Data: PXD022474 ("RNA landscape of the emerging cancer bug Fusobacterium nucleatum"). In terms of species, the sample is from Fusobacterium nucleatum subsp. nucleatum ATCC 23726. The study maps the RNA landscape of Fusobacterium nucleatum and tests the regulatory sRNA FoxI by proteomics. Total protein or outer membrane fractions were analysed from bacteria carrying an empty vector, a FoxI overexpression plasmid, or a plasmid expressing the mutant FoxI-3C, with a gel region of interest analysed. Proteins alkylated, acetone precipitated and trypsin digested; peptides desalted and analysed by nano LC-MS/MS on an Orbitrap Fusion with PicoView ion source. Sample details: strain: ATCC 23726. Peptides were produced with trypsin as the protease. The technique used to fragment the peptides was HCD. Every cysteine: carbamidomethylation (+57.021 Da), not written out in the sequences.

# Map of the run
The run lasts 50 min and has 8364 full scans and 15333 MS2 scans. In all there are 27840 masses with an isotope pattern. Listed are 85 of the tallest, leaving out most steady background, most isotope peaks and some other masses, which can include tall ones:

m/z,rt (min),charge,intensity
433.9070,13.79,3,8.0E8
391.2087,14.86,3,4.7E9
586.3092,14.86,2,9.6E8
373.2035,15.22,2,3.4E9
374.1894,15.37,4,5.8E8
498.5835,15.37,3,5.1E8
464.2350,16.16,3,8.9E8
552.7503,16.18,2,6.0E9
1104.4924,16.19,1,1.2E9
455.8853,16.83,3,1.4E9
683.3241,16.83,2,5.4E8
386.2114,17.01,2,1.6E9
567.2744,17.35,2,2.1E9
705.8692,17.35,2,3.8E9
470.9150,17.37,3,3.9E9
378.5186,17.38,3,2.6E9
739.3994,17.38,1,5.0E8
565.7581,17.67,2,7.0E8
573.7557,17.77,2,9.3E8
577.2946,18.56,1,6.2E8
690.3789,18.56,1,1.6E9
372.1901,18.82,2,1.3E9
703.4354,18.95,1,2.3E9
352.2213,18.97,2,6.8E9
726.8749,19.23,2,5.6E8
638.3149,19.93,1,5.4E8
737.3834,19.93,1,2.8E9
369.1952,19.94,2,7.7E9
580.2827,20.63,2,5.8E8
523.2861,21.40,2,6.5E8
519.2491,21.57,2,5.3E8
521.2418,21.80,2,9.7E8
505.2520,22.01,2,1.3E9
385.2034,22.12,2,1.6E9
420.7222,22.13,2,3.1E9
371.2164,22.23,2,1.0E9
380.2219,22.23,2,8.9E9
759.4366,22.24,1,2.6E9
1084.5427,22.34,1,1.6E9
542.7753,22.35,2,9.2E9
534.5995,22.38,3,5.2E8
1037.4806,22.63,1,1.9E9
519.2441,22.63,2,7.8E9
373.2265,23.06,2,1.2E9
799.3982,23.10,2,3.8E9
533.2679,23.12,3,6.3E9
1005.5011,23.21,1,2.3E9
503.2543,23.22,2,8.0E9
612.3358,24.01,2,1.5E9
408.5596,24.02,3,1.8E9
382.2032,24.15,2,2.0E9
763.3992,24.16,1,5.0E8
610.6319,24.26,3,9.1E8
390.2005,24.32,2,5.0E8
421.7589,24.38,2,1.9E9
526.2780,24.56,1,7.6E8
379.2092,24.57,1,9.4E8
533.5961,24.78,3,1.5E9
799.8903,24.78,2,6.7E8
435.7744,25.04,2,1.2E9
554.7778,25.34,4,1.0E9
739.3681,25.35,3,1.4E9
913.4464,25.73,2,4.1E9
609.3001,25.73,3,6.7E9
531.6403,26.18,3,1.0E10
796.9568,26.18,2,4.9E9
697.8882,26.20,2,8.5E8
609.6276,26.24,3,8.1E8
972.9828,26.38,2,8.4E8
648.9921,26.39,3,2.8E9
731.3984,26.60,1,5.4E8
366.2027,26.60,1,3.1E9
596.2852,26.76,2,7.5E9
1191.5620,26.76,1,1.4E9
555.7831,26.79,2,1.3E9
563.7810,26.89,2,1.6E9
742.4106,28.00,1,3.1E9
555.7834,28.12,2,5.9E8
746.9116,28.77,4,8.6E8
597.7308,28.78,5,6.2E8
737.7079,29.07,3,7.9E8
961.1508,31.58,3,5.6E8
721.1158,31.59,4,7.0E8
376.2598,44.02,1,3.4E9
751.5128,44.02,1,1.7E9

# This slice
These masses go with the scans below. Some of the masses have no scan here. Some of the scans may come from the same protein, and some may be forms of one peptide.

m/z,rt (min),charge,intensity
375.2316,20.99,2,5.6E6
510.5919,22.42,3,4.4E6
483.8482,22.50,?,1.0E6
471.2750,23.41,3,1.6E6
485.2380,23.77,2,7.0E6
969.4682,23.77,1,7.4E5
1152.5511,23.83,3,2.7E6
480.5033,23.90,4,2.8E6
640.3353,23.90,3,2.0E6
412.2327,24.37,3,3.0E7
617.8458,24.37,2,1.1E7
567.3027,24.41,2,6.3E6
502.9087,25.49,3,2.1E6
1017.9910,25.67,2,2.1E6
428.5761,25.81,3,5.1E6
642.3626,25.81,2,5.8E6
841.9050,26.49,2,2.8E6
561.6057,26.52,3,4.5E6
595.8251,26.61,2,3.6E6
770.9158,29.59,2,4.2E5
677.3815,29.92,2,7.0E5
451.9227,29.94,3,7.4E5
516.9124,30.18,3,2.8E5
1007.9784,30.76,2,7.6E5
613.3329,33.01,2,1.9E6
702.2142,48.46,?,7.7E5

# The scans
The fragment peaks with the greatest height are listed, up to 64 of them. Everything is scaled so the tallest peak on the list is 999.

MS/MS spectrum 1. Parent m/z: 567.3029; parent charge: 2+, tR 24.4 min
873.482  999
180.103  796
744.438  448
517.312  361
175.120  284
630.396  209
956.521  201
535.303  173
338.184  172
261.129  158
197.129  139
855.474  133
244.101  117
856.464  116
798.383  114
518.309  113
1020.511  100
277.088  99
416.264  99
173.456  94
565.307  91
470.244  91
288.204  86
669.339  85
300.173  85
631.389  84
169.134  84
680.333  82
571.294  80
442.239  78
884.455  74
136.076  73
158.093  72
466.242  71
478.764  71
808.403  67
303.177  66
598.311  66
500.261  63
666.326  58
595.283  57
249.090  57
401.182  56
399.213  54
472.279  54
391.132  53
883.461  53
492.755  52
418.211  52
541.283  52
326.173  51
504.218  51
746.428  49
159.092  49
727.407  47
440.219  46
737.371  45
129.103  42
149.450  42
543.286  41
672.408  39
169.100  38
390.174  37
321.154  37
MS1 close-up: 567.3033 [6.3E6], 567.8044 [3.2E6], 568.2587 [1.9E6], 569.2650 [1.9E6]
Candidate: IM(+15.99)ENLTQIR
Conf.: 99%
Ion assignments:
873.482  999 "y7"
180.103  796 "unknown"
744.438  448 "y6"
517.312  361 "y4"
175.120  284 "y1"
630.396  209 "y5"
956.521  201 "y8-CH4SO"
535.303  173 "prec-CH4SO²⁺"
338.184  172 "unknown"
261.129  158 "b2"
197.129  139 "b2-CH4SO"
855.474  133 "y7-H2O"
244.101  117 "unknown"
856.464  116 "y7-NH3"
798.383  114 "unknown"
518.309  113 "unknown"
1020.511  100 "y8"
277.088  99 "internal M(+15.99)E"
416.264  99 "y3"
173.456  94 "unknown"
565.307  91 "unknown"
470.244  91 "unknown"
288.204  86 "y2"
669.339  85 "unknown"
300.173  85 "unknown"
631.389  84 "unknown"
169.134  84 "unknown"
680.333  82 "unknown"
571.294  80 "unknown"
442.239  78 "unknown"
884.455  74 "unknown"
136.076  73 "unknown"
158.093  72 "y1-NH3"
466.242  71 "unknown"
478.764  71 "unknown"
808.403  67 "unknown"
303.177  66 "unknown"
598.311  66 "unknown"
500.261  63 "unknown"
666.326  58 "unknown"
595.283  57 "unknown"
249.090  57 "internal M(+15.99)E-CO"
401.182  56 "unknown"
399.213  54 "unknown"
472.279  54 "unknown"
391.132  53 "internal M(+15.99)EN"
883.461  53 "unknown"
492.755  52 "unknown"
418.211  52 "unknown"
541.283  52 "unknown"
326.173  51 "b3-CH4SO"
504.218  51 "b4"
746.428  49 "unknown"
159.092  49 "unknown"
727.407  47 "y6-NH3"
440.219  46 "b4-CH4SO"
737.371  45 "unknown"
129.103  42 "unknown"
149.450  42 "unknown"
543.286  41 "unknown"
672.408  39 "unknown"
169.100  38 "unknown"
390.174  37 "b3"
321.154  37 "unknown"

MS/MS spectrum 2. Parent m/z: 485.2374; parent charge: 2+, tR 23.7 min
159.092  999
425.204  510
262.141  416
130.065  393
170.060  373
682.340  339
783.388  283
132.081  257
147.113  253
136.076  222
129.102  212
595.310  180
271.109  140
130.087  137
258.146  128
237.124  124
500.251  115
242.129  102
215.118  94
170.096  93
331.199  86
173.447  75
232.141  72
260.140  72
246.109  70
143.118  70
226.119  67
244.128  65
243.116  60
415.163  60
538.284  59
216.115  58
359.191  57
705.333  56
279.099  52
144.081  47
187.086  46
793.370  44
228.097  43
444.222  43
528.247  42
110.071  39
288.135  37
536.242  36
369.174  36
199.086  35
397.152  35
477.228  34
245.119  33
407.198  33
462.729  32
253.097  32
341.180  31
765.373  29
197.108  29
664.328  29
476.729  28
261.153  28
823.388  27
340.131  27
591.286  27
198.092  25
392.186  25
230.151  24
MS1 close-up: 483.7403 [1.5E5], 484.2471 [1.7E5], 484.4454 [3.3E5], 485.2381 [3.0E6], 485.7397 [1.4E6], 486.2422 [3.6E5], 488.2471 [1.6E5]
Candidate: WTSGIYDK
Conf.: 99%
Ion assignments:
159.092  999 "imm. W"
425.204  510 "y3"
262.141  416 "y2"
130.065  393 "unknown"
170.060  373 "unknown"
682.340  339 "y6"
783.388  283 "y7"
132.081  257 "unknown"
147.113  253 "y1"
136.076  222 "imm. Y"
129.102  212 "y1-H2O"
595.310  180 "y5"
271.109  140 "unknown"
130.087  137 "y1-NH3"
258.146  128 "internal SGI"
237.124  124 "unknown"
500.251  115 "unknown"
242.129  102 "unknown"
215.118  94 "unknown"
170.096  93 "unknown"
331.199  86 "unknown"
173.447  75 "unknown"
232.141  72 "unknown"
260.140  72 "a2"
246.109  70 "internal TSG"
143.118  70 "unknown"
226.119  67 "unknown"
244.128  65 "y2-H2O"
243.116  60 "unknown"
415.163  60 "unknown"
538.284  59 "y4"
216.115  58 "unknown"
359.191  57 "internal TSGI"
705.333  56 "unknown"
279.099  52 "internal YD"
144.081  47 "unknown"
187.086  46 "unknown"
793.370  44 "unknown"
228.097  43 "internal TSG-H2O"
444.222  43 "unknown"
528.247  42 "unknown"
110.071  39 "unknown"
288.135  37 "b2"
536.242  36 "unknown"
369.174  36 "unknown"
199.086  35 "unknown"
397.152  35 "unknown"
477.228  34 "prec-NH3²⁺ isotope"
245.119  33 "unknown"
407.198  33 "y3-H2O"
462.729  32 "unknown"
253.097  32 "unknown"
341.180  31 "unknown"
765.373  29 "y7-H2O"
197.108  29 "unknown"
664.328  29 "y6-H2O"
476.729  28 "prec-NH3²⁺"
261.153  28 "unknown"
823.388  27 "unknown"
340.131  27 "unknown"
591.286  27 "unknown"
198.092  25 "unknown"
392.186  25 "unknown"
230.151  24 "unknown"

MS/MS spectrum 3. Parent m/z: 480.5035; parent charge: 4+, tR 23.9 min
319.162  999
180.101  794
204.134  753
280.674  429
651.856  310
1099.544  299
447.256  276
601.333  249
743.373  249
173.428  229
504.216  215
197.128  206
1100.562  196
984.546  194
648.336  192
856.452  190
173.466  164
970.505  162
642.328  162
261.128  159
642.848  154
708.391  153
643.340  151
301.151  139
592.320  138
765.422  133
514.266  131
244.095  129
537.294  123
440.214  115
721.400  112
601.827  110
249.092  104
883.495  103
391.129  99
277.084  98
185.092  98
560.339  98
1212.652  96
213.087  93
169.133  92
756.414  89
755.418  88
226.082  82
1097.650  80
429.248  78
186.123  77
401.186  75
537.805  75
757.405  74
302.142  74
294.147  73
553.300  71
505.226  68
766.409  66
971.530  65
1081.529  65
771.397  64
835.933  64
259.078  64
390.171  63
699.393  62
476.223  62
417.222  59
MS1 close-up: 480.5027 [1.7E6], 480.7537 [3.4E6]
Compared with scan 1, this peptide measures about 785.39 Da heavier. Recurring here: scan 1's b2, b3 and b4.
Candidate: IM(+15.99)ENLTQIREDIKN(+0.98)GK
Conf.: 99%
Ion assignments:
319.162  999 "y3"
180.101  794 "unknown"
204.134  753 "y2"
280.674  429 "y5²⁺"
651.856  310 "y11²⁺"
1099.544  299 "unknown"
447.256  276 "y4"
601.333  249 "y10²⁺"
743.373  249 "unknown"
173.428  229 "unknown"
504.216  215 "b4"
197.128  206 "b2-CH4SO"
1100.562  196 "unknown"
984.546  194 "unknown"
648.336  192 "unknown"
856.452  190 "unknown"
173.466  164 "unknown"
970.505  162 "unknown"
642.328  162 "unknown"
261.128  159 "b2"
642.848  154 "y11-H2O²⁺"
708.391  153 "y12²⁺"
643.340  151 "y11-NH3²⁺"
301.151  139 "y3-H2O"
592.320  138 "y10-H2O²⁺"
765.422  133 "y13²⁺"
514.266  131 "internal IRED"
244.095  129 "internal EN"
537.294  123 "y9²⁺"
440.214  115 "b4-CH4SO"
721.400  112 "unknown"
601.827  110 "unknown"
249.092  104 "internal M(+15.99)E-CO"
883.495  103 "unknown"
391.129  99 "internal M(+15.99)EN"
277.084  98 "internal M(+15.99)E"
185.092  98 "unknown"
560.339  98 "y5"
1212.652  96 "unknown"
213.087  93 "unknown"
169.133  92 "unknown"
756.414  89 "y13-H2O²⁺"
755.418  88 "unknown"
226.082  82 "internal EN-H2O"
1097.650  80 "unknown"
429.248  78 "y4-H2O"
186.123  77 "y2-H2O"
401.186  75 "unknown"
537.805  75 "unknown"
757.405  74 "unknown"
302.142  74 "unknown"
294.147  73 "unknown"
553.300  71 "b5-CH4SO"
505.226  68 "unknown"
766.409  66 "unknown"
971.530  65 "unknown"
1081.529  65 "unknown"
771.397  64 "unknown"
835.933  64 "unknown"
259.078  64 "unknown"
390.171  63 "b3"
699.393  62 "y12-H2O²⁺"
476.223  62 "unknown"
417.222  59 "unknown"

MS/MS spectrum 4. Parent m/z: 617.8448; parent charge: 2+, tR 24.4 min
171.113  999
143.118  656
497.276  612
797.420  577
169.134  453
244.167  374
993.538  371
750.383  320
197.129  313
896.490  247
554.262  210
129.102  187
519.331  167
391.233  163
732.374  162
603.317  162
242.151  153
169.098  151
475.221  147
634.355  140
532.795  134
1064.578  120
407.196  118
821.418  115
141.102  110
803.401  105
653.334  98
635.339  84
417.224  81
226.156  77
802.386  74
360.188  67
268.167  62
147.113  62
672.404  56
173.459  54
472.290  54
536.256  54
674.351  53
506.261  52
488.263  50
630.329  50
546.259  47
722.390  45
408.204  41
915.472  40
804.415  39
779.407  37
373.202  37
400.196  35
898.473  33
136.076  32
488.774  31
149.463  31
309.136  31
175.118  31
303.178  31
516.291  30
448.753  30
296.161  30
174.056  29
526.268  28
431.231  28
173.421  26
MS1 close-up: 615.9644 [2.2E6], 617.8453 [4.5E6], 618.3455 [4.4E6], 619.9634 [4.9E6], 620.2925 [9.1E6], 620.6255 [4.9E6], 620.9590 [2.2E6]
Candidate: AVAPVYDKFPK
Conf.: 99%
Ion assignments:
171.113  999 "b2"
143.118  656 "a2"
497.276  612 "y8²⁺"
797.420  577 "y6"
169.134  453 "internal PV-CO"
244.167  374 "y2"
993.538  371 "y8"
750.383  320 "internal PVYDKF"
197.129  313 "internal PV"
896.490  247 "y7"
554.262  210 "internal YDKF"
129.102  187 "y1-H2O"
519.331  167 "y4"
391.233  163 "y3"
732.374  162 "unknown"
603.317  162 "internal PVYDK"
242.151  153 "b3"
169.098  151 "internal AP"
475.221  147 "internal PVYD"
634.355  140 "y5"
532.795  134 "y9²⁺"
1064.578  120 "y9"
407.196  118 "internal YDK"
821.418  115 "unknown"
141.102  110 "internal AP-CO"
803.401  105 "unknown"
653.334  98 "unknown"
635.339  84 "unknown"
417.224  81 "unknown"
226.156  77 "y2-H2O"
802.386  74 "unknown"
360.188  67 "unknown"
268.167  62 "internal VAP"
147.113  62 "y1"
672.404  56 "unknown"
173.459  54 "unknown"
472.290  54 "unknown"
536.256  54 "unknown"
674.351  53 "unknown"
506.261  52 "internal VYDK"
488.263  50 "y8-H2O²⁺"
630.329  50 "unknown"
546.259  47 "unknown"
722.390  45 "unknown"
408.204  41 "unknown"
915.472  40 "unknown"
804.415  39 "unknown"
779.407  37 "y6-H2O"
373.202  37 "unknown"
400.196  35 "unknown"
898.473  33 "unknown"
136.076  32 "imm. Y"
488.774  31 "unknown"
149.463  31 "unknown"
309.136  31 "unknown"
175.118  31 "unknown"
303.178  31 "unknown"
516.291  30 "unknown"
448.753  30 "y7²⁺"
296.161  30 "unknown"
174.056  29 "unknown"
526.268  28 "unknown"
431.231  28 "internal APVY"
173.421  26 "unknown"

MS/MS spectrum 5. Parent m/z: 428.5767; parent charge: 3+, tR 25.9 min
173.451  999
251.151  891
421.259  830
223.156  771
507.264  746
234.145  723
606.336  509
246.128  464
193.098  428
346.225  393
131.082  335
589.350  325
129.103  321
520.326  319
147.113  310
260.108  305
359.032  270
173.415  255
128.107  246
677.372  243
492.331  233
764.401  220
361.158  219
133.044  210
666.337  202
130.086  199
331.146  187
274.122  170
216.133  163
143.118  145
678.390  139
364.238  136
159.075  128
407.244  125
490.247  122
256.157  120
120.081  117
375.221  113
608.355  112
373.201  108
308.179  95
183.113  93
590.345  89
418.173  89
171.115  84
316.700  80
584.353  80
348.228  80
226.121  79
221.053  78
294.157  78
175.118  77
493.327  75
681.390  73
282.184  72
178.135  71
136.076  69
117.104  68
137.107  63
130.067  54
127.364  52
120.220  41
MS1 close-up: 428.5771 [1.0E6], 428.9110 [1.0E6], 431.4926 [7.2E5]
Candidate: HLLGVSAVCISK
Conf.: 99%
Ion assignments:
173.451  999 "unknown"
251.151  891 "b2"
421.259  830 "b4"
223.156  771 "a2"
507.264  746 "y4"
234.145  723 "y2"
606.336  509 "y5"
246.128  464 "internal CI-CO"
193.098  428 "unknown"
346.225  393 "b3-H2O"
131.082  335 "unknown"
589.350  325 "b6-H2O"
129.103  321 "y1-H2O"
520.326  319 "b5"
147.113  310 "y1"
260.108  305 "internal VC"
359.032  270 "unknown"
173.415  255 "unknown"
128.107  246 "unknown"
677.372  243 "y6"
492.331  233 "a5"
764.401  220 "y7"
361.158  219 "internal CIS"
133.044  210 "imm. C(cam)"
666.337  202 "unknown"
130.086  199 "y1-NH3"
331.146  187 "internal AVC"
274.122  170 "internal CI"
216.133  163 "y2-H2O"
143.118  145 "internal LG-CO"
678.390  139 "b7"
364.238  136 "b3"
159.075  128 "unknown"
407.244  125 "unknown"
490.247  122 "unknown"
256.157  120 "unknown"
120.081  117 "unknown"
375.221  113 "unknown"
608.355  112 "unknown"
373.201  108 "unknown"
308.179  95 "unknown"
183.113  93 "unknown"
590.345  89 "unknown"
418.173  89 "unknown"
171.115  84 "internal LG"
316.700  80 "unknown"
584.353  80 "unknown"
348.228  80 "unknown"
226.121  79 "unknown"
221.053  78 "unknown"
294.157  78 "unknown"
175.118  77 "unknown"
493.327  75 "unknown"
681.390  73 "unknown"
282.184  72 "unknown"
178.135  71 "unknown"
136.076  69 "unknown"
117.104  68 "unknown"
137.107  63 "unknown"
130.067  54 "unknown"
127.364  52 "unknown"
120.220  41 "unknown"

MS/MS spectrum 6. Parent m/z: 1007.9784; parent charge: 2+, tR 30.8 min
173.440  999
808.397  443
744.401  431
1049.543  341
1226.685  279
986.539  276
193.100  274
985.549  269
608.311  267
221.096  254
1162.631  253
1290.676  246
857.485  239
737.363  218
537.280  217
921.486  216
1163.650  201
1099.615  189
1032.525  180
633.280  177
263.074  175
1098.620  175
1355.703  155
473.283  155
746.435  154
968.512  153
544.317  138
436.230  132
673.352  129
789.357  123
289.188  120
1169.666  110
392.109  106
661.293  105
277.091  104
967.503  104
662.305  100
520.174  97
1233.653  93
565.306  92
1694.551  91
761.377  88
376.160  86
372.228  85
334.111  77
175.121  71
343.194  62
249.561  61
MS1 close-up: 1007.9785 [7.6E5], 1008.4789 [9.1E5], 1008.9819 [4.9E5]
Candidate: GYIDM(+15.99)EGAIQIAEATM(+15.99)AAK
Conf.: 99%
Ion assignments:
173.440  999 "unknown"
808.397  443 "y8"
744.401  431 "y8-CH4SO"
1049.543  341 "y10"
1226.685  279 "y13-CH4SO"
986.539  276 "unknown"
193.100  274 "a2"
985.549  269 "y10-CH4SO"
608.311  267 "y6"
221.096  254 "b2"
1162.631  253 "y11"
1290.676  246 "y13"
857.485  239 "y9-CH4SO"
737.363  218 "y7"
537.280  217 "y5"
921.486  216 "y9"
1163.650  201 "unknown"
1099.615  189 "unknown"
1032.525  180 "y10-NH3"
633.280  177 "unknown"
263.074  175 "unknown"
1098.620  175 "unknown"
1355.703  155 "unknown"
473.283  155 "unknown"
746.435  154 "unknown"
968.512  153 "unknown"
544.317  138 "y6-CH4SO"
436.230  132 "y4"
673.352  129 "unknown"
789.357  123 "b8-CH4SO"
289.188  120 "y3"
1169.666  110 "y12-CH4SO"
392.109  106 "unknown"
661.293  105 "b6-CH4SO"
277.091  104 "unknown"
967.503  104 "unknown"
662.305  100 "unknown"
520.174  97 "unknown"
1233.653  93 "y12"
565.306  92 "unknown"
1694.551  91 "unknown"
761.377  88 "unknown"
376.160  86 "internal IDM(+15.99)"
372.228  85 "y4-CH4SO"
334.111  77 "internal M(+15.99)EG"
175.121  71 "unknown"
343.194  62 "unknown"
249.561  61 "unknown"

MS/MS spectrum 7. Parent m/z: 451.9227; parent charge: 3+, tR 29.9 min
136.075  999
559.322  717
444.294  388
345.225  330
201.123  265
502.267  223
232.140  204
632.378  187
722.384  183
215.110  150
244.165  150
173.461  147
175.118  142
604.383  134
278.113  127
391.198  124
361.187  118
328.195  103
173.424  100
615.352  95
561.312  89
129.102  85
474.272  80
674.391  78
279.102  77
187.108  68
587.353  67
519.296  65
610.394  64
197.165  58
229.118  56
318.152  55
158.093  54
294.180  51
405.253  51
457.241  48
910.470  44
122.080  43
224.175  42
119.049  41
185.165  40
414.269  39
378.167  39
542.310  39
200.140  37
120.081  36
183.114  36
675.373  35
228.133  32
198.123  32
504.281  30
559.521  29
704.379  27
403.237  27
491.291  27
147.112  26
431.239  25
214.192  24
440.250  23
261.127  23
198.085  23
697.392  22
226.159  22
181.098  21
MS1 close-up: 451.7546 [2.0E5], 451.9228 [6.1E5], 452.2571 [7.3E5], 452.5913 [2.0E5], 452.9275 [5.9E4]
Candidate: KIYNIYDVIGR
Conf.: 99%
Ion assignments:
136.075  999 "imm. Y"
559.322  717 "y5"
444.294  388 "y4"
345.225  330 "y3"
201.123  265 "unknown"
502.267  223 "b4-NH3"
232.140  204 "y2"
632.378  187 "b5"
722.384  183 "y6"
215.110  150 "unknown"
244.165  150 "unknown"
173.461  147 "unknown"
175.118  142 "y1"
604.383  134 "a5"
278.113  127 "internal YN"
391.198  124 "internal IYN"
361.187  118 "unknown"
328.195  103 "y3-NH3"
173.424  100 "unknown"
615.352  95 "b5-NH3"
561.312  89 "unknown"
129.102  85 "unknown"
474.272  80 "unknown"
674.391  78 "unknown"
279.102  77 "unknown"
187.108  68 "unknown"
587.353  67 "unknown"
519.296  65 "b4"
610.394  64 "unknown"
197.165  58 "unknown"
229.118  56 "unknown"
318.152  55 "unknown"
158.093  54 "y1-NH3"
294.180  51 "unknown"
405.253  51 "b3"
457.241  48 "unknown"
910.470  44 "b7"
122.080  43 "unknown"
224.175  42 "b2-H2O"
119.049  41 "unknown"
185.165  40 "unknown"
414.269  39 "unknown"
378.167  39 "internal YDV"
542.310  39 "unknown"
200.140  37 "internal NI-CO"
120.081  36 "unknown"
183.114  36 "unknown"
675.373  35 "unknown"
228.133  32 "internal NI"
198.123  32 "unknown"
504.281  30 "internal IYNI"
559.521  29 "unknown"
704.379  27 "y6-H2O"
403.237  27 "unknown"
491.291  27 "unknown"
147.112  26 "unknown"
431.239  25 "unknown"
214.192  24 "a2"
440.250  23 "unknown"
261.127  23 "unknown"
198.085  23 "unknown"
697.392  22 "unknown"
226.159  22 "unknown"
181.098  21 "unknown"

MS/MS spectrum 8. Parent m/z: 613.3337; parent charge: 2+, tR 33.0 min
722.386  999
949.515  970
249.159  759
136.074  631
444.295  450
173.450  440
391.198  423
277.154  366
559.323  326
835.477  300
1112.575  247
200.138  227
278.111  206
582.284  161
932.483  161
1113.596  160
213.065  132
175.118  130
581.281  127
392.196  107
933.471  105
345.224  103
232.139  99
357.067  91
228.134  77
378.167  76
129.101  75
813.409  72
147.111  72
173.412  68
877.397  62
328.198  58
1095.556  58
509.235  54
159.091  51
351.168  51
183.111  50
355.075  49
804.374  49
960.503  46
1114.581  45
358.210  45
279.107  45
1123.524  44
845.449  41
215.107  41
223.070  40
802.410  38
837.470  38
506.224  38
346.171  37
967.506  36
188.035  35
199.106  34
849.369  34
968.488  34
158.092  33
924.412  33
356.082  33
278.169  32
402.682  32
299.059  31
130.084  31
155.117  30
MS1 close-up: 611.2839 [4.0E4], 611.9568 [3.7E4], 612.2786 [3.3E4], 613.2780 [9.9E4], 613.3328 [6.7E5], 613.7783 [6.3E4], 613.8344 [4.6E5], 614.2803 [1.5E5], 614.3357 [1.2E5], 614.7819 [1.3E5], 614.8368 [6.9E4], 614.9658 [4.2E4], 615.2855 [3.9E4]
Relative to scan 7, this peptide measures about 128.09 Da lighter. Recurring here: scan 7's y1, y2, y3, y4, y5 and y6. Moved by the same mass: scan 7's b3 to 277.15 (b2 here), b4 to 391.20 (b3 here).
Candidate: IYNIYDVIGR
Conf.: 99%
Ion assignments:
722.386  999 "y6"
949.515  970 "y8"
249.159  759 "a2"
136.074  631 "imm. Y"
444.295  450 "y4"
173.450  440 "unknown"
391.198  423 "b3"
277.154  366 "b2"
559.323  326 "y5"
835.477  300 "y7"
1112.575  247 "y9"
200.138  227 "internal NI-CO"
278.111  206 "internal YN"
582.284  161 "unknown"
932.483  161 "y8-NH3"
1113.596  160 "unknown"
213.065  132 "unknown"
175.118  130 "y1"
581.281  127 "unknown"
392.196  107 "unknown"
933.471  105 "unknown"
345.224  103 "y3"
232.139  99 "y2"
357.067  91 "unknown"
228.134  77 "internal NI"
378.167  76 "internal YDV"
129.101  75 "unknown"
813.409  72 "unknown"
147.111  72 "unknown"
173.412  68 "unknown"
877.397  62 "unknown"
328.198  58 "y3-NH3"
1095.556  58 "y9-NH3"
509.235  54 "unknown"
159.091  51 "unknown"
351.168  51 "unknown"
183.111  50 "unknown"
355.075  49 "unknown"
804.374  49 "unknown"
960.503  46 "unknown"
1114.581  45 "unknown"
358.210  45 "unknown"
279.107  45 "unknown"
1123.524  44 "unknown"
845.449  41 "unknown"
215.107  41 "unknown"
223.070  40 "unknown"
802.410  38 "unknown"
837.470  38 "unknown"
506.224  38 "internal NIYD"
346.171  37 "unknown"
967.506  36 "unknown"
188.035  35 "unknown"
199.106  34 "unknown"
849.369  34 "unknown"
968.488  34 "unknown"
158.092  33 "y1-NH3"
924.412  33 "unknown"
356.082  33 "unknown"
278.169  32 "unknown"
402.682  32 "unknown"
299.059  31 "unknown"
130.084  31 "unknown"
155.117  30 "unknown"

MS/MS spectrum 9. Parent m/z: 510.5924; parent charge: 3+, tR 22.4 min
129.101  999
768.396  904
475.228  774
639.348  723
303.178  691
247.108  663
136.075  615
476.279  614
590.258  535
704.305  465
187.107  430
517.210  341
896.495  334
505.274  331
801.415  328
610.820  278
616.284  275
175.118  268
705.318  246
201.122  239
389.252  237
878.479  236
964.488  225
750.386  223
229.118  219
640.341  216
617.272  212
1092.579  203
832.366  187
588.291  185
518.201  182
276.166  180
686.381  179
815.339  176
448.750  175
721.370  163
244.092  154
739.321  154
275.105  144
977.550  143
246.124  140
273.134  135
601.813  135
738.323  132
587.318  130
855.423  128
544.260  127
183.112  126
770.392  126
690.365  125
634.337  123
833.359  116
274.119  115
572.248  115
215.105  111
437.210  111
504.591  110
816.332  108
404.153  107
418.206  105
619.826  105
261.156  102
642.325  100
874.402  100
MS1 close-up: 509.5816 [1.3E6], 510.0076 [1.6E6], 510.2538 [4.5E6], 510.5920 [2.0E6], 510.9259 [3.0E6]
Candidate: QYENVKEYSLTR
Conf.: 99%
Ion assignments:
129.101  999 "unknown"
768.396  904 "y6"
475.228  774 "unknown"
639.348  723 "y5"
303.178  691 "unknown"
247.108  663 "unknown"
136.075  615 "imm. Y"
476.279  614 "y4"
590.258  535 "unknown"
704.305  465 "unknown"
187.107  430 "unknown"
517.210  341 "b4-H2O"
896.495  334 "y7"
505.274  331 "unknown"
801.415  328 "unknown"
610.820  278 "y10-H2O²⁺"
616.284  275 "b5-H2O"
175.118  268 "y1"
705.318  246 "unknown"
201.122  239 "unknown"
389.252  237 "y3"
878.479  236 "y7-H2O"
964.488  225 "unknown"
750.386  223 "y6-H2O"
229.118  219 "unknown"
640.341  216 "unknown"
617.272  212 "unknown"
1092.579  203 "y9-NH3"
832.366  187 "unknown"
588.291  185 "unknown"
518.201  182 "unknown"
276.166  180 "y2"
686.381  179 "unknown"
815.339  176 "unknown"
448.750  175 "y7²⁺"
721.370  163 "unknown"
244.092  154 "unknown"
739.321  154 "unknown"
275.105  144 "b2-NH3"
977.550  143 "y8-H2O"
246.124  140 "unknown"
273.134  135 "unknown"
601.813  135 "unknown"
738.323  132 "unknown"
587.318  130 "unknown"
855.423  128 "unknown"
544.260  127 "unknown"
183.112  126 "unknown"
770.392  126 "unknown"
690.365  125 "unknown"
634.337  123 "unknown"
833.359  116 "unknown"
274.119  115 "b2-H2O"
572.248  115 "unknown"
215.105  111 "unknown"
437.210  111 "b7-H2O²⁺"
504.591  110 "prec-H2O³⁺"
816.332  108 "unknown"
404.153  107 "b3-NH3"
418.206  105 "unknown"
619.826  105 "y10²⁺"
261.156  102 "unknown"
642.325  100 "unknown"
874.402  100 "b7-NH3"

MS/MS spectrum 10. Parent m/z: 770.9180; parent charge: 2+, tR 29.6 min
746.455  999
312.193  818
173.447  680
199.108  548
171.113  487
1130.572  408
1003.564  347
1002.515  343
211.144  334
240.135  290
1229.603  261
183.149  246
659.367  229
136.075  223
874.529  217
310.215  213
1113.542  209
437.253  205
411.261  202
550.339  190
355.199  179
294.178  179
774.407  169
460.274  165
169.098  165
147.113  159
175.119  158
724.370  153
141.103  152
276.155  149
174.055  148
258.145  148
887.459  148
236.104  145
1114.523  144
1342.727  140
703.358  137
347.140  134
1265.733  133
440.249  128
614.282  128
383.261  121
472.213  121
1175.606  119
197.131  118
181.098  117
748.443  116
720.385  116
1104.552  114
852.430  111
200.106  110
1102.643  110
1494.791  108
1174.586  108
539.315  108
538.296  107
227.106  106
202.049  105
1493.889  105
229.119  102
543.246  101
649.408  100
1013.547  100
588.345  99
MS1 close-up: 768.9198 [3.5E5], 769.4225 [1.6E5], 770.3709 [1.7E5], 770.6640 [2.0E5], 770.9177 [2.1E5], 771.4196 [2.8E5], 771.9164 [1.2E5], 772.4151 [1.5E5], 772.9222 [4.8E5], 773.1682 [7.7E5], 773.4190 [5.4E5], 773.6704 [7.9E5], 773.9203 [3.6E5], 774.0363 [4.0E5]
Candidate: TPLVQDLN(+0.98)AQALEK
Conf.: 99%
Ion assignments:
746.455  999 "unknown"
312.193  818 "b3"
173.447  680 "unknown"
199.108  548 "b2"
171.113  487 "a2"
1130.572  408 "y10"
1003.564  347 "unknown"
1002.515  343 "y9"
211.144  334 "unknown"
240.135  290 "unknown"
1229.603  261 "unknown"
183.149  246 "unknown"
659.367  229 "y6"
136.075  223 "unknown"
874.529  217 "unknown"
310.215  213 "internal PLV"
1113.542  209 "y10-NH3"
437.253  205 "unknown"
411.261  202 "b4"
550.339  190 "unknown"
355.199  179 "unknown"
294.178  179 "b3-H2O"
774.407  169 "y7"
460.274  165 "y4"
169.098  165 "unknown"
147.113  159 "y1"
175.119  158 "unknown"
724.370  153 "unknown"
141.103  152 "unknown"
276.155  149 "y2"
174.055  148 "unknown"
258.145  148 "y2-H2O"
887.459  148 "unknown"
236.104  145 "unknown"
1114.523  144 "unknown"
1342.727  140 "y12"
703.358  137 "unknown"
347.140  134 "unknown"
1265.733  133 "unknown"
440.249  128 "unknown"
614.282  128 "unknown"
383.261  121 "unknown"
472.213  121 "unknown"
1175.606  119 "unknown"
197.131  118 "unknown"
181.098  117 "b2-H2O"
748.443  116 "unknown"
720.385  116 "y13²⁺"
1104.552  114 "unknown"
852.430  111 "unknown"
200.106  110 "unknown"
1102.643  110 "unknown"
1494.791  108 "unknown"
1174.586  108 "unknown"
539.315  108 "b5"
538.296  107 "unknown"
227.106  106 "unknown"
202.049  105 "unknown"
1493.889  105 "unknown"
229.119  102 "unknown"
543.246  101 "unknown"
649.408  100 "unknown"
1013.547  100 "unknown"
588.345  99 "y5"

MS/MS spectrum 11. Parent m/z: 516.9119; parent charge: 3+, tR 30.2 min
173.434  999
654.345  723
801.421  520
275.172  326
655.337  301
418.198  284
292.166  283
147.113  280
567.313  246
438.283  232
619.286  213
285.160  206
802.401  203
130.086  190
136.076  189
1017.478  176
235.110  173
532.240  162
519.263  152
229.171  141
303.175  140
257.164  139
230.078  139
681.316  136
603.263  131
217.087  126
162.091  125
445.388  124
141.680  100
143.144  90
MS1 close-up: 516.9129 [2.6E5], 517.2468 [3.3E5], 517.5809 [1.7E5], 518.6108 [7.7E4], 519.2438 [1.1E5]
Candidate: (+42.01)-LFDNSEFSEYKK
Conf.: 90%
Ion assignments:
173.434  999 "unknown"
654.345  723 "y5"
801.421  520 "y6"
275.172  326 "a2"
655.337  301 "unknown"
418.198  284 "b3"
292.166  283 "internal YK"
147.113  280 "y1"
567.313  246 "y4"
438.283  232 "unknown"
619.286  213 "unknown"
285.160  206 "b2-H2O"
802.401  203 "unknown"
130.086  190 "y1-NH3"
136.076  189 "imm. Y"
1017.478  176 "y8"
235.110  173 "internal FS"
532.240  162 "b4"
519.263  152 "unknown"
229.171  141 "unknown"
303.175  140 "b2"
257.164  139 "unknown"
230.078  139 "internal DN"
681.316  136 "unknown"
603.263  131 "unknown"
217.087  126 "unknown"
162.091  125 "unknown"
445.388  124 "unknown"
141.680  100 "unknown"
143.144  90 "unknown"

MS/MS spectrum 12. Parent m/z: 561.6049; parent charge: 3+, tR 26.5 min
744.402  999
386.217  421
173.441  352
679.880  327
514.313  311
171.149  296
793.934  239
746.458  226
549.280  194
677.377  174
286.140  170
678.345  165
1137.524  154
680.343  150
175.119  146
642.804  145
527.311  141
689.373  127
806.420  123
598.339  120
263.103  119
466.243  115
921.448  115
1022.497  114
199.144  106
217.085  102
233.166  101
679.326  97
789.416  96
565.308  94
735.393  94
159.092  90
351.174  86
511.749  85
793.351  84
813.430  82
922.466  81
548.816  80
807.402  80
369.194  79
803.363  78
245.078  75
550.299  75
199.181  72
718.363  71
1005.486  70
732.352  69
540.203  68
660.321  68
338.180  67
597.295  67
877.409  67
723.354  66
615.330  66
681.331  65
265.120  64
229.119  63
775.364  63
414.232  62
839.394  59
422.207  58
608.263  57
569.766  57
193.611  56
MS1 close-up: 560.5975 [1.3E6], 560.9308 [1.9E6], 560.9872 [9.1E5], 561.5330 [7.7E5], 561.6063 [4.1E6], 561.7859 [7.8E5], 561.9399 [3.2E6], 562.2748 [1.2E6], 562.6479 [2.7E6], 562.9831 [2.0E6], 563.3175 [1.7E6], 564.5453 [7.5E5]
Candidate: GDIIFDTDEYPNRK
Conf.: 99%
Ion assignments:
744.402  999 "unknown"
386.217  421 "unknown"
173.441  352 "unknown"
679.880  327 "unknown"
514.313  311 "y4"
171.149  296 "unknown"
793.934  239 "unknown"
746.458  226 "unknown"
549.280  194 "unknown"
677.377  174 "y5"
286.140  170 "b3"
678.345  165 "unknown"
1137.524  154 "y9"
680.343  150 "unknown"
175.119  146 "unknown"
642.804  145 "y10²⁺"
527.311  141 "unknown"
689.373  127 "unknown"
806.420  123 "y6"
598.339  120 "unknown"
263.103  119 "unknown"
466.243  115 "unknown"
921.448  115 "y7"
1022.497  114 "y8"
199.144  106 "unknown"
217.085  102 "unknown"
233.166  101 "unknown"
679.326  97 "unknown"
789.416  96 "unknown"
565.308  94 "unknown"
735.393  94 "unknown"
159.092  90 "unknown"
351.174  86 "unknown"
511.749  85 "y8²⁺"
793.351  84 "unknown"
813.430  82 "unknown"
922.466  81 "unknown"
548.816  80 "unknown"
807.402  80 "unknown"
369.194  79 "unknown"
803.363  78 "unknown"
245.078  75 "unknown"
550.299  75 "unknown"
199.181  72 "unknown"
718.363  71 "unknown"
1005.486  70 "unknown"
732.352  69 "unknown"
540.203  68 "unknown"
660.321  68 "unknown"
338.180  67 "unknown"
597.295  67 "unknown"
877.409  67 "unknown"
723.354  66 "unknown"
615.330  66 "unknown"
681.331  65 "unknown"
265.120  64 "unknown"
229.119  63 "unknown"
775.364  63 "unknown"
414.232  62 "unknown"
839.394  59 "unknown"
422.207  58 "unknown"
608.263  57 "unknown"
569.766  57 "unknown"
193.611  56 "unknown"

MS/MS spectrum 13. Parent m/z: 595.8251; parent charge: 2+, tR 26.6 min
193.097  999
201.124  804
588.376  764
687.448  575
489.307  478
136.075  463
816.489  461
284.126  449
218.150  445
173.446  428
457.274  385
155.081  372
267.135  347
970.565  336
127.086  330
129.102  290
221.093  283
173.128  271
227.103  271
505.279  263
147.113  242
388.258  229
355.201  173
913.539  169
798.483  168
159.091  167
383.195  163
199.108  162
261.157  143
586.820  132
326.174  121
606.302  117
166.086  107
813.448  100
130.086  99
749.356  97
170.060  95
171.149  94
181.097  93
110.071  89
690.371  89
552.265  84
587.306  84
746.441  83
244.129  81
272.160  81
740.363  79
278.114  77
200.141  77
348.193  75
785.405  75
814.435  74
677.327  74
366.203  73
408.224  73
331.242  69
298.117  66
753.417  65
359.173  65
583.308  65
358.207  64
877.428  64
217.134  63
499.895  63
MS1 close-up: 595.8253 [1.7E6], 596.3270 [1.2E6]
Candidate: GYGPEVVTGIAK
Conf.: 50%
Not ruled out: GYGPEVVTGLAK 50%
I/L variants: identical fragment masses.
Ion assignments, taking the likeliest candidate:
193.097  999 "a2"
201.124  804 "y2-NH3"
588.376  764 "y6"
687.448  575 "y7"
489.307  478 "y5"
136.075  463 "imm. Y"
816.489  461 "y8"
284.126  449 "internal GPE"
218.150  445 "y2"
173.446  428 "unknown"
457.274  385 "y9²⁺"
155.081  372 "internal GP"
267.135  347 "unknown"
970.565  336 "y10"
127.086  330 "internal GP-CO"
129.102  290 "y1-H2O"
221.093  283 "b2"
173.128  271 "unknown"
227.103  271 "internal PE"
505.279  263 "unknown"
147.113  242 "y1"
388.258  229 "y4"
355.201  173 "unknown"
913.539  169 "y9"
798.483  168 "y8-H2O"
159.091  167 "unknown"
383.195  163 "internal GPEV"
199.108  162 "internal PE-CO"
261.157  143 "unknown"
586.820  132 "prec-H2O²⁺"
326.174  121 "internal PEV"
606.302  117 "unknown"
166.086  107 "unknown"
813.448  100 "unknown"
130.086  99 "y1-NH3"
749.356  97 "unknown"
170.060  95 "unknown"
171.149  94 "unknown"
181.097  93 "unknown"
110.071  89 "unknown"
690.371  89 "unknown"
552.265  84 "unknown"
587.306  84 "prec-NH3²⁺"
746.441  83 "unknown"
244.129  81 "unknown"
272.160  81 "internal TGI"
740.363  79 "unknown"
278.114  77 "b3"
200.141  77 "y2-H2O"
348.193  75 "unknown"
785.405  75 "unknown"
814.435  74 "unknown"
677.327  74 "unknown"
366.203  73 "unknown"
408.224  73 "unknown"
331.242  69 "y3"
298.117  66 "unknown"
753.417  65 "unknown"
359.173  65 "unknown"
583.308  65 "internal PEVVTG"
358.207  64 "unknown"
877.428  64 "unknown"
217.134  63 "unknown"
499.895  63 "unknown"

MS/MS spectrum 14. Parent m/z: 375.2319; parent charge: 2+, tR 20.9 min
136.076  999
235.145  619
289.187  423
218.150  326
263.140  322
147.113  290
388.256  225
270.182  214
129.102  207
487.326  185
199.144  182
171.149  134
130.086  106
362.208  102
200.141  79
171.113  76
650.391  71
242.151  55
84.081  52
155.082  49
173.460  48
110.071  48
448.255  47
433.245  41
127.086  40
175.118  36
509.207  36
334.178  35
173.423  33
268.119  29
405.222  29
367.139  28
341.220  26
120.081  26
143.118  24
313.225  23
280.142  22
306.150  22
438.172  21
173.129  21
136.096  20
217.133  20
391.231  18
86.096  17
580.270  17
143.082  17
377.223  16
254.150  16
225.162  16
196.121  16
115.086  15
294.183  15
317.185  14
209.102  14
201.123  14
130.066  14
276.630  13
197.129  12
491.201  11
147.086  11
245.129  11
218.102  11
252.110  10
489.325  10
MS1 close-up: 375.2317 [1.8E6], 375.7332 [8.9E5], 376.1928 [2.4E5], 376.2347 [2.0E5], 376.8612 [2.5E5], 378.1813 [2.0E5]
Candidate: VYVVAAK
Conf.: 99%
Ion assignments:
136.076  999 "imm. Y"
235.145  619 "a2"
289.187  423 "y3"
218.150  326 "y2"
263.140  322 "b2"
147.113  290 "y1"
388.256  225 "y4"
270.182  214 "internal VVA"
129.102  207 "y1-H2O"
487.326  185 "y5"
199.144  182 "internal VV"
171.149  134 "internal VV-CO"
130.086  106 "y1-NH3"
362.208  102 "b3"
200.141  79 "y2-H2O"
171.113  76 "internal VA"
650.391  71 "y6"
242.151  55 "internal VAA"
84.081  52 "imm. K-NH3"
155.082  49 "unknown"
173.460  48 "unknown"
110.071  48 "unknown"
448.255  47 "unknown"
433.245  41 "internal YVVA"
127.086  40 "unknown"
175.118  36 "unknown"
509.207  36 "unknown"
334.178  35 "unknown"
173.423  33 "unknown"
268.119  29 "unknown"
405.222  29 "unknown"
367.139  28 "unknown"
341.220  26 "internal VVAA"
120.081  26 "unknown"
143.118  24 "internal VA-CO"
313.225  23 "unknown"
280.142  22 "unknown"
306.150  22 "unknown"
438.172  21 "unknown"
173.129  21 "unknown"
136.096  20 "unknown"
217.133  20 "unknown"
391.231  18 "unknown"
86.096  17 "unknown"
580.270  17 "unknown"
143.082  17 "internal AA"
377.223  16 "unknown"
254.150  16 "unknown"
225.162  16 "unknown"
196.121  16 "unknown"
115.086  15 "internal AA-CO"
294.183  15 "unknown"
317.185  14 "y6-NH3²⁺"
209.102  14 "unknown"
201.123  14 "y2-NH3"
130.066  14 "unknown"
276.630  13 "unknown"
197.129  12 "unknown"
491.201  11 "unknown"
147.086  11 "unknown"
245.129  11 "b2-H2O"
218.102  11 "unknown"
252.110  10 "unknown"
489.325  10 "unknown"

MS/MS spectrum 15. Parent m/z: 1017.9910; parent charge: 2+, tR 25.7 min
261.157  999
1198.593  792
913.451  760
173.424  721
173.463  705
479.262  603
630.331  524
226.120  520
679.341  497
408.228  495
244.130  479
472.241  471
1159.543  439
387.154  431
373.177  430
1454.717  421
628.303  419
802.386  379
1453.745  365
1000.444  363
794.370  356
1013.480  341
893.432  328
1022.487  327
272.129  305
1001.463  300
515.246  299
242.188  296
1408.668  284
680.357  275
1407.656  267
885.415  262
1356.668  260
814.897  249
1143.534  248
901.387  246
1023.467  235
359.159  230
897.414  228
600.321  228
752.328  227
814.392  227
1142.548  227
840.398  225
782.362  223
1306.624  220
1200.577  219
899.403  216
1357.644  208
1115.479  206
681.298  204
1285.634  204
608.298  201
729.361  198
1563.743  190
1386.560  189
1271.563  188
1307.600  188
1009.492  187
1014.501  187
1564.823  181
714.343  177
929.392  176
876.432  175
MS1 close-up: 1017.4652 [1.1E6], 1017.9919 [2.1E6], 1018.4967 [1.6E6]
Candidate: LKDN(+0.98)GVTFHEVDAEAFNK
Conf.: 99%
Ion assignments:
261.157  999 "y2"
1198.593  792 "unknown"
913.451  760 "unknown"
173.424  721 "unknown"
173.463  705 "unknown"
479.262  603 "y4"
630.331  524 "unknown"
226.120  520 "unknown"
679.341  497 "y6"
408.228  495 "y3"
244.130  479 "y2-NH3"
472.241  471 "b4"
1159.543  439 "y10"
387.154  431 "internal DN(+0.98)GV"
373.177  430 "unknown"
1454.717  421 "unknown"
628.303  419 "unknown"
802.386  379 "unknown"
1453.745  365 "unknown"
1000.444  363 "unknown"
794.370  356 "y7"
1013.480  341 "unknown"
893.432  328 "y8"
1022.487  327 "y9"
272.129  305 "unknown"
1001.463  300 "unknown"
515.246  299 "unknown"
242.188  296 "b2"
1408.668  284 "y12 isotope"
680.357  275 "unknown"
1407.656  267 "y12"
885.415  262 "unknown"
1356.668  260 "b12"
814.897  249 "b15²⁺ isotope"
1143.534  248 "unknown"
901.387  246 "unknown"
1023.467  235 "unknown"
359.159  230 "internal KDN(+0.98)"
897.414  228 "y16²⁺"
600.321  228 "unknown"
752.328  227 "unknown"
814.392  227 "b15²⁺"
1142.548  227 "b10"
840.398  225 "unknown"
782.362  223 "y14²⁺"
1306.624  220 "y11"
1200.577  219 "unknown"
899.403  216 "unknown"
1357.644  208 "unknown"
1115.479  206 "unknown"
681.298  204 "unknown"
1285.634  204 "unknown"
608.298  201 "y5"
729.361  198 "unknown"
1563.743  190 "y14"
1386.560  189 "unknown"
1271.563  188 "unknown"
1307.600  188 "unknown"
1009.492  187 "prec-NH3²⁺"
1014.501  187 "unknown"
1564.823  181 "unknown"
714.343  177 "b13²⁺"
929.392  176 "unknown"
876.432  175 "b8"

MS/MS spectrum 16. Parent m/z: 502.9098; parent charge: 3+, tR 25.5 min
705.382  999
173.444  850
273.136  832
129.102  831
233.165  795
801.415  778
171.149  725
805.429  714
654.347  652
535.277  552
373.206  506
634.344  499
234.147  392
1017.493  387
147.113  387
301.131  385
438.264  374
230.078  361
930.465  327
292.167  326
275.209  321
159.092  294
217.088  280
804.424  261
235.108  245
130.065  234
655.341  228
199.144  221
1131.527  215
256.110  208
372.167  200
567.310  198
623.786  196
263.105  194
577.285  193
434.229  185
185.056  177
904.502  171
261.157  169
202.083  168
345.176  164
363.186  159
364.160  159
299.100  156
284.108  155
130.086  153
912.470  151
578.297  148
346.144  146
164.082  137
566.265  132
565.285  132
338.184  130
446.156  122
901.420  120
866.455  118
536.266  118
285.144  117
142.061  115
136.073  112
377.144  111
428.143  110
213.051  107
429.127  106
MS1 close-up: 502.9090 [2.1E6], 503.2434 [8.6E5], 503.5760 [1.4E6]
Relative to scan 11, the neutral mass is about 42.01 Da lighter. Recurring here: scan 11's y1, y4, y5, y6 and y8.
Candidate: LFDNSEFSEYKK
Conf.: 99%
Ion assignments:
705.382  999 "unknown"
173.444  850 "unknown"
273.136  832 "unknown"
129.102  831 "y1-H2O"
233.165  795 "a2"
801.415  778 "y6"
171.149  725 "unknown"
805.429  714 "unknown"
654.347  652 "y5"
535.277  552 "unknown"
373.206  506 "unknown"
634.344  499 "unknown"
234.147  392 "unknown"
1017.493  387 "y8"
147.113  387 "y1"
301.131  385 "unknown"
438.264  374 "y3"
230.078  361 "unknown"
930.465  327 "y7"
292.167  326 "unknown"
275.209  321 "y2"
159.092  294 "unknown"
217.088  280 "unknown"
804.424  261 "unknown"
235.108  245 "unknown"
130.065  234 "unknown"
655.341  228 "unknown"
199.144  221 "unknown"
1131.527  215 "y9"
256.110  208 "unknown"
372.167  200 "unknown"
567.310  198 "y4"
623.786  196 "y10²⁺"
263.105  194 "unknown"
577.285  193 "unknown"
434.229  185 "unknown"
185.056  177 "unknown"
904.502  171 "unknown"
261.157  169 "b2"
202.083  168 "unknown"
345.176  164 "unknown"
363.186  159 "unknown"
364.160  159 "unknown"
299.100  156 "unknown"
284.108  155 "unknown"
130.086  153 "y1-NH3"
912.470  151 "unknown"
578.297  148 "unknown"
346.144  146 "unknown"
164.082  137 "unknown"
566.265  132 "y9²⁺"
565.285  132 "unknown"
338.184  130 "unknown"
446.156  122 "unknown"
901.420  120 "unknown"
866.455  118 "unknown"
536.266  118 "unknown"
285.144  117 "unknown"
142.061  115 "unknown"
136.073  112 "imm. Y"
377.144  111 "internal FDN"
428.143  110 "unknown"
213.051  107 "unknown"
429.127  106 "unknown"

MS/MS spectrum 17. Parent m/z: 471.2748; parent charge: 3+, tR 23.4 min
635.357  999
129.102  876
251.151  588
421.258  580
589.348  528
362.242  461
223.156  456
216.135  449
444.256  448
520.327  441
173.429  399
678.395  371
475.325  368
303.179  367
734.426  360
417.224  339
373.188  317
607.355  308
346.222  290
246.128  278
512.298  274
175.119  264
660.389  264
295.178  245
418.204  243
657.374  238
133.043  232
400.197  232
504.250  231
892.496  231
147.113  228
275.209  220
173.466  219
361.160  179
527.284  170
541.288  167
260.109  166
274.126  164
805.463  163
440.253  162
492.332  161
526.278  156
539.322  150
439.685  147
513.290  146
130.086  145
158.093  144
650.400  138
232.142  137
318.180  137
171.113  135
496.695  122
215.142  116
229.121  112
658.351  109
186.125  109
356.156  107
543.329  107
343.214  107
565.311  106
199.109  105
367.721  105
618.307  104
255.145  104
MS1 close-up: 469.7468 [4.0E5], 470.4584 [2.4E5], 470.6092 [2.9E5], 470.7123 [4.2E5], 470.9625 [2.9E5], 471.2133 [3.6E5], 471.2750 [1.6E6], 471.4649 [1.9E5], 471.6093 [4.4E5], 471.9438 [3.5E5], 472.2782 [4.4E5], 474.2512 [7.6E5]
Against scan 5, the neutral mass is about 128.09 Da heavier. Recurring here: scan 5's b2, b4, b5, b7 and y1. Shifted by that mass: scan 5's y2 to 362.24 (y3 here), y4 to 635.36 (y5 here), y5 to 734.43 (y6 here), y6 to 805.46 (y7 here), y7 to 892.50 (y8 here).
Candidate: HLLGVSAVCISKK
Conf.: 99%
Ion assignments:
635.357  999 "y5"
129.102  876 "y1-H2O"
251.151  588 "b2"
421.258  580 "b4"
589.348  528 "b6-H2O"
362.242  461 "y3"
223.156  456 "a2"
216.135  449 "internal SK"
444.256  448 "unknown"
520.327  441 "b5"
173.429  399 "unknown"
678.395  371 "b7"
475.325  368 "y4"
303.179  367 "unknown"
734.426  360 "y6"
417.224  339 "unknown"
373.188  317 "unknown"
607.355  308 "b6"
346.222  290 "b3-H2O"
246.128  278 "unknown"
512.298  274 "unknown"
175.119  264 "unknown"
660.389  264 "b7-H2O"
295.178  245 "b6-H2O²⁺"
418.204  243 "unknown"
657.374  238 "unknown"
133.043  232 "imm. C(cam)"
400.197  232 "unknown"
504.250  231 "unknown"
892.496  231 "y8"
147.113  228 "y1"
275.209  220 "y2"
173.466  219 "unknown"
361.160  179 "unknown"
527.284  170 "unknown"
541.288  167 "unknown"
260.109  166 "internal VC"
274.126  164 "unknown"
805.463  163 "y7"
440.253  162 "unknown"
492.332  161 "a5"
526.278  156 "unknown"
539.322  150 "unknown"
439.685  147 "unknown"
513.290  146 "unknown"
130.086  145 "y1-NH3"
158.093  144 "unknown"
650.400  138 "a7"
232.142  137 "unknown"
318.180  137 "y5²⁺"
171.113  135 "internal LG"
496.695  122 "unknown"
215.142  116 "unknown"
229.121  112 "unknown"
658.351  109 "unknown"
186.125  109 "unknown"
356.156  107 "unknown"
543.329  107 "unknown"
343.214  107 "unknown"
565.311  106 "unknown"
199.109  105 "unknown"
367.721  105 "y6²⁺"
618.307  104 "unknown"
255.145  104 "unknown"

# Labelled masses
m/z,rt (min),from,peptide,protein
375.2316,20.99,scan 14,VYVVAAK,atoB
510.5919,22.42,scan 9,QYENVKEYSLTR,"Bacterial extracellular solute-binding protein, family 7 (D5RB53)"
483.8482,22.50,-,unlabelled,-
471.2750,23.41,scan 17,HLLGVSAVCISKK,"Bacterial extracellular solute-binding protein, family 7 (D5RB53)"
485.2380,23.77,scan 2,WTSGIYDK,"Bacterial extracellular solute-binding protein, family 7 (D5RB53)"
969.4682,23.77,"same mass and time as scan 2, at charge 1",WTSGIYDK,"Bacterial extracellular solute-binding protein, family 7 (D5RB53)"
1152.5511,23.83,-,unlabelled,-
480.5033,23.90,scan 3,IM(+15.99)ENLTQIREDIKN(+0.98)GK,"Bacterial extracellular solute-binding protein, family 7 (D5RB53)"
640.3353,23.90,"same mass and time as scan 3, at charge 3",IM(+15.99)ENLTQIREDIKN(+0.98)GK,"Bacterial extracellular solute-binding protein, family 7 (D5RB53)"
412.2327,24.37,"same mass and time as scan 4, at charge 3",AVAPVYDKFPK,"Bacterial extracellular solute-binding protein, family 7 (D5RB53)"
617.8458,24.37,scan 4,AVAPVYDKFPK,"Bacterial extracellular solute-binding protein, family 7 (D5RB53)"
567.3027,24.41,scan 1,IM(+15.99)ENLTQIR,"Bacterial extracellular solute-binding protein, family 7 (D5RB53)"
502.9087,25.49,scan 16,LFDNSEFSEYKK,gcdA
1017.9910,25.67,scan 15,LKDN(+0.98)GVTFHEVDAEAFNK,"Bacterial extracellular solute-binding protein, family 7 (D5RB53)"
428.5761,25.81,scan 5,HLLGVSAVCISK,"Bacterial extracellular solute-binding protein, family 7 (D5RB53)"
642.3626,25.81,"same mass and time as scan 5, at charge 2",HLLGVSAVCISK,"Bacterial extracellular solute-binding protein, family 7 (D5RB53)"
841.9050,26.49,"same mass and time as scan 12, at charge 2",GDIIFDTDEYPNRK,atoB
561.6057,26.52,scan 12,GDIIFDTDEYPNRK,atoB
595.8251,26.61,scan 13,GYGPEVVTGIAK (I or L uncertain),gcdA
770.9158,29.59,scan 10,TPLVQDLN(+0.98)AQALEK,"Bacterial extracellular solute-binding protein, family 7 (D5RB53)"
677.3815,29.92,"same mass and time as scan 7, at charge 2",KIYNIYDVIGR,gcdA
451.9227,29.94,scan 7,KIYNIYDVIGR,gcdA
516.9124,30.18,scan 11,(+42.01)-LFDNSEFSEYKK,gcdA
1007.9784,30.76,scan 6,GYIDM(+15.99)EGAIQIAEATM(+15.99)AAK,gcdA
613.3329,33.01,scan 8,IYNIYDVIGR,gcdA
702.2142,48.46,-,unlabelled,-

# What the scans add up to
- Scans 1, 2, 3, 4, 5, 9, 10, 15 and 17: 9 peptides of Bacterial extracellular solute-binding protein, family 7 (HMPREF0397_0438, D5RB53). These scans cover residues 135-148, 232-256 and 295-347 of its 347 residues.
- Scans 6, 7, 8, 11, 13 and 16: 5 peptides of Glutaconyl-CoA decarboxylase subunit alpha (gcdA, D5RC23). These scans cover residues 227-245 and 317-351 of its 584 residues.
- Scans 12 and 14: 2 peptides of Acetyl-CoA C-acetyltransferase (atoB, D5RE94). These scans cover residues 4-10 and 210-223 of its 402 residues.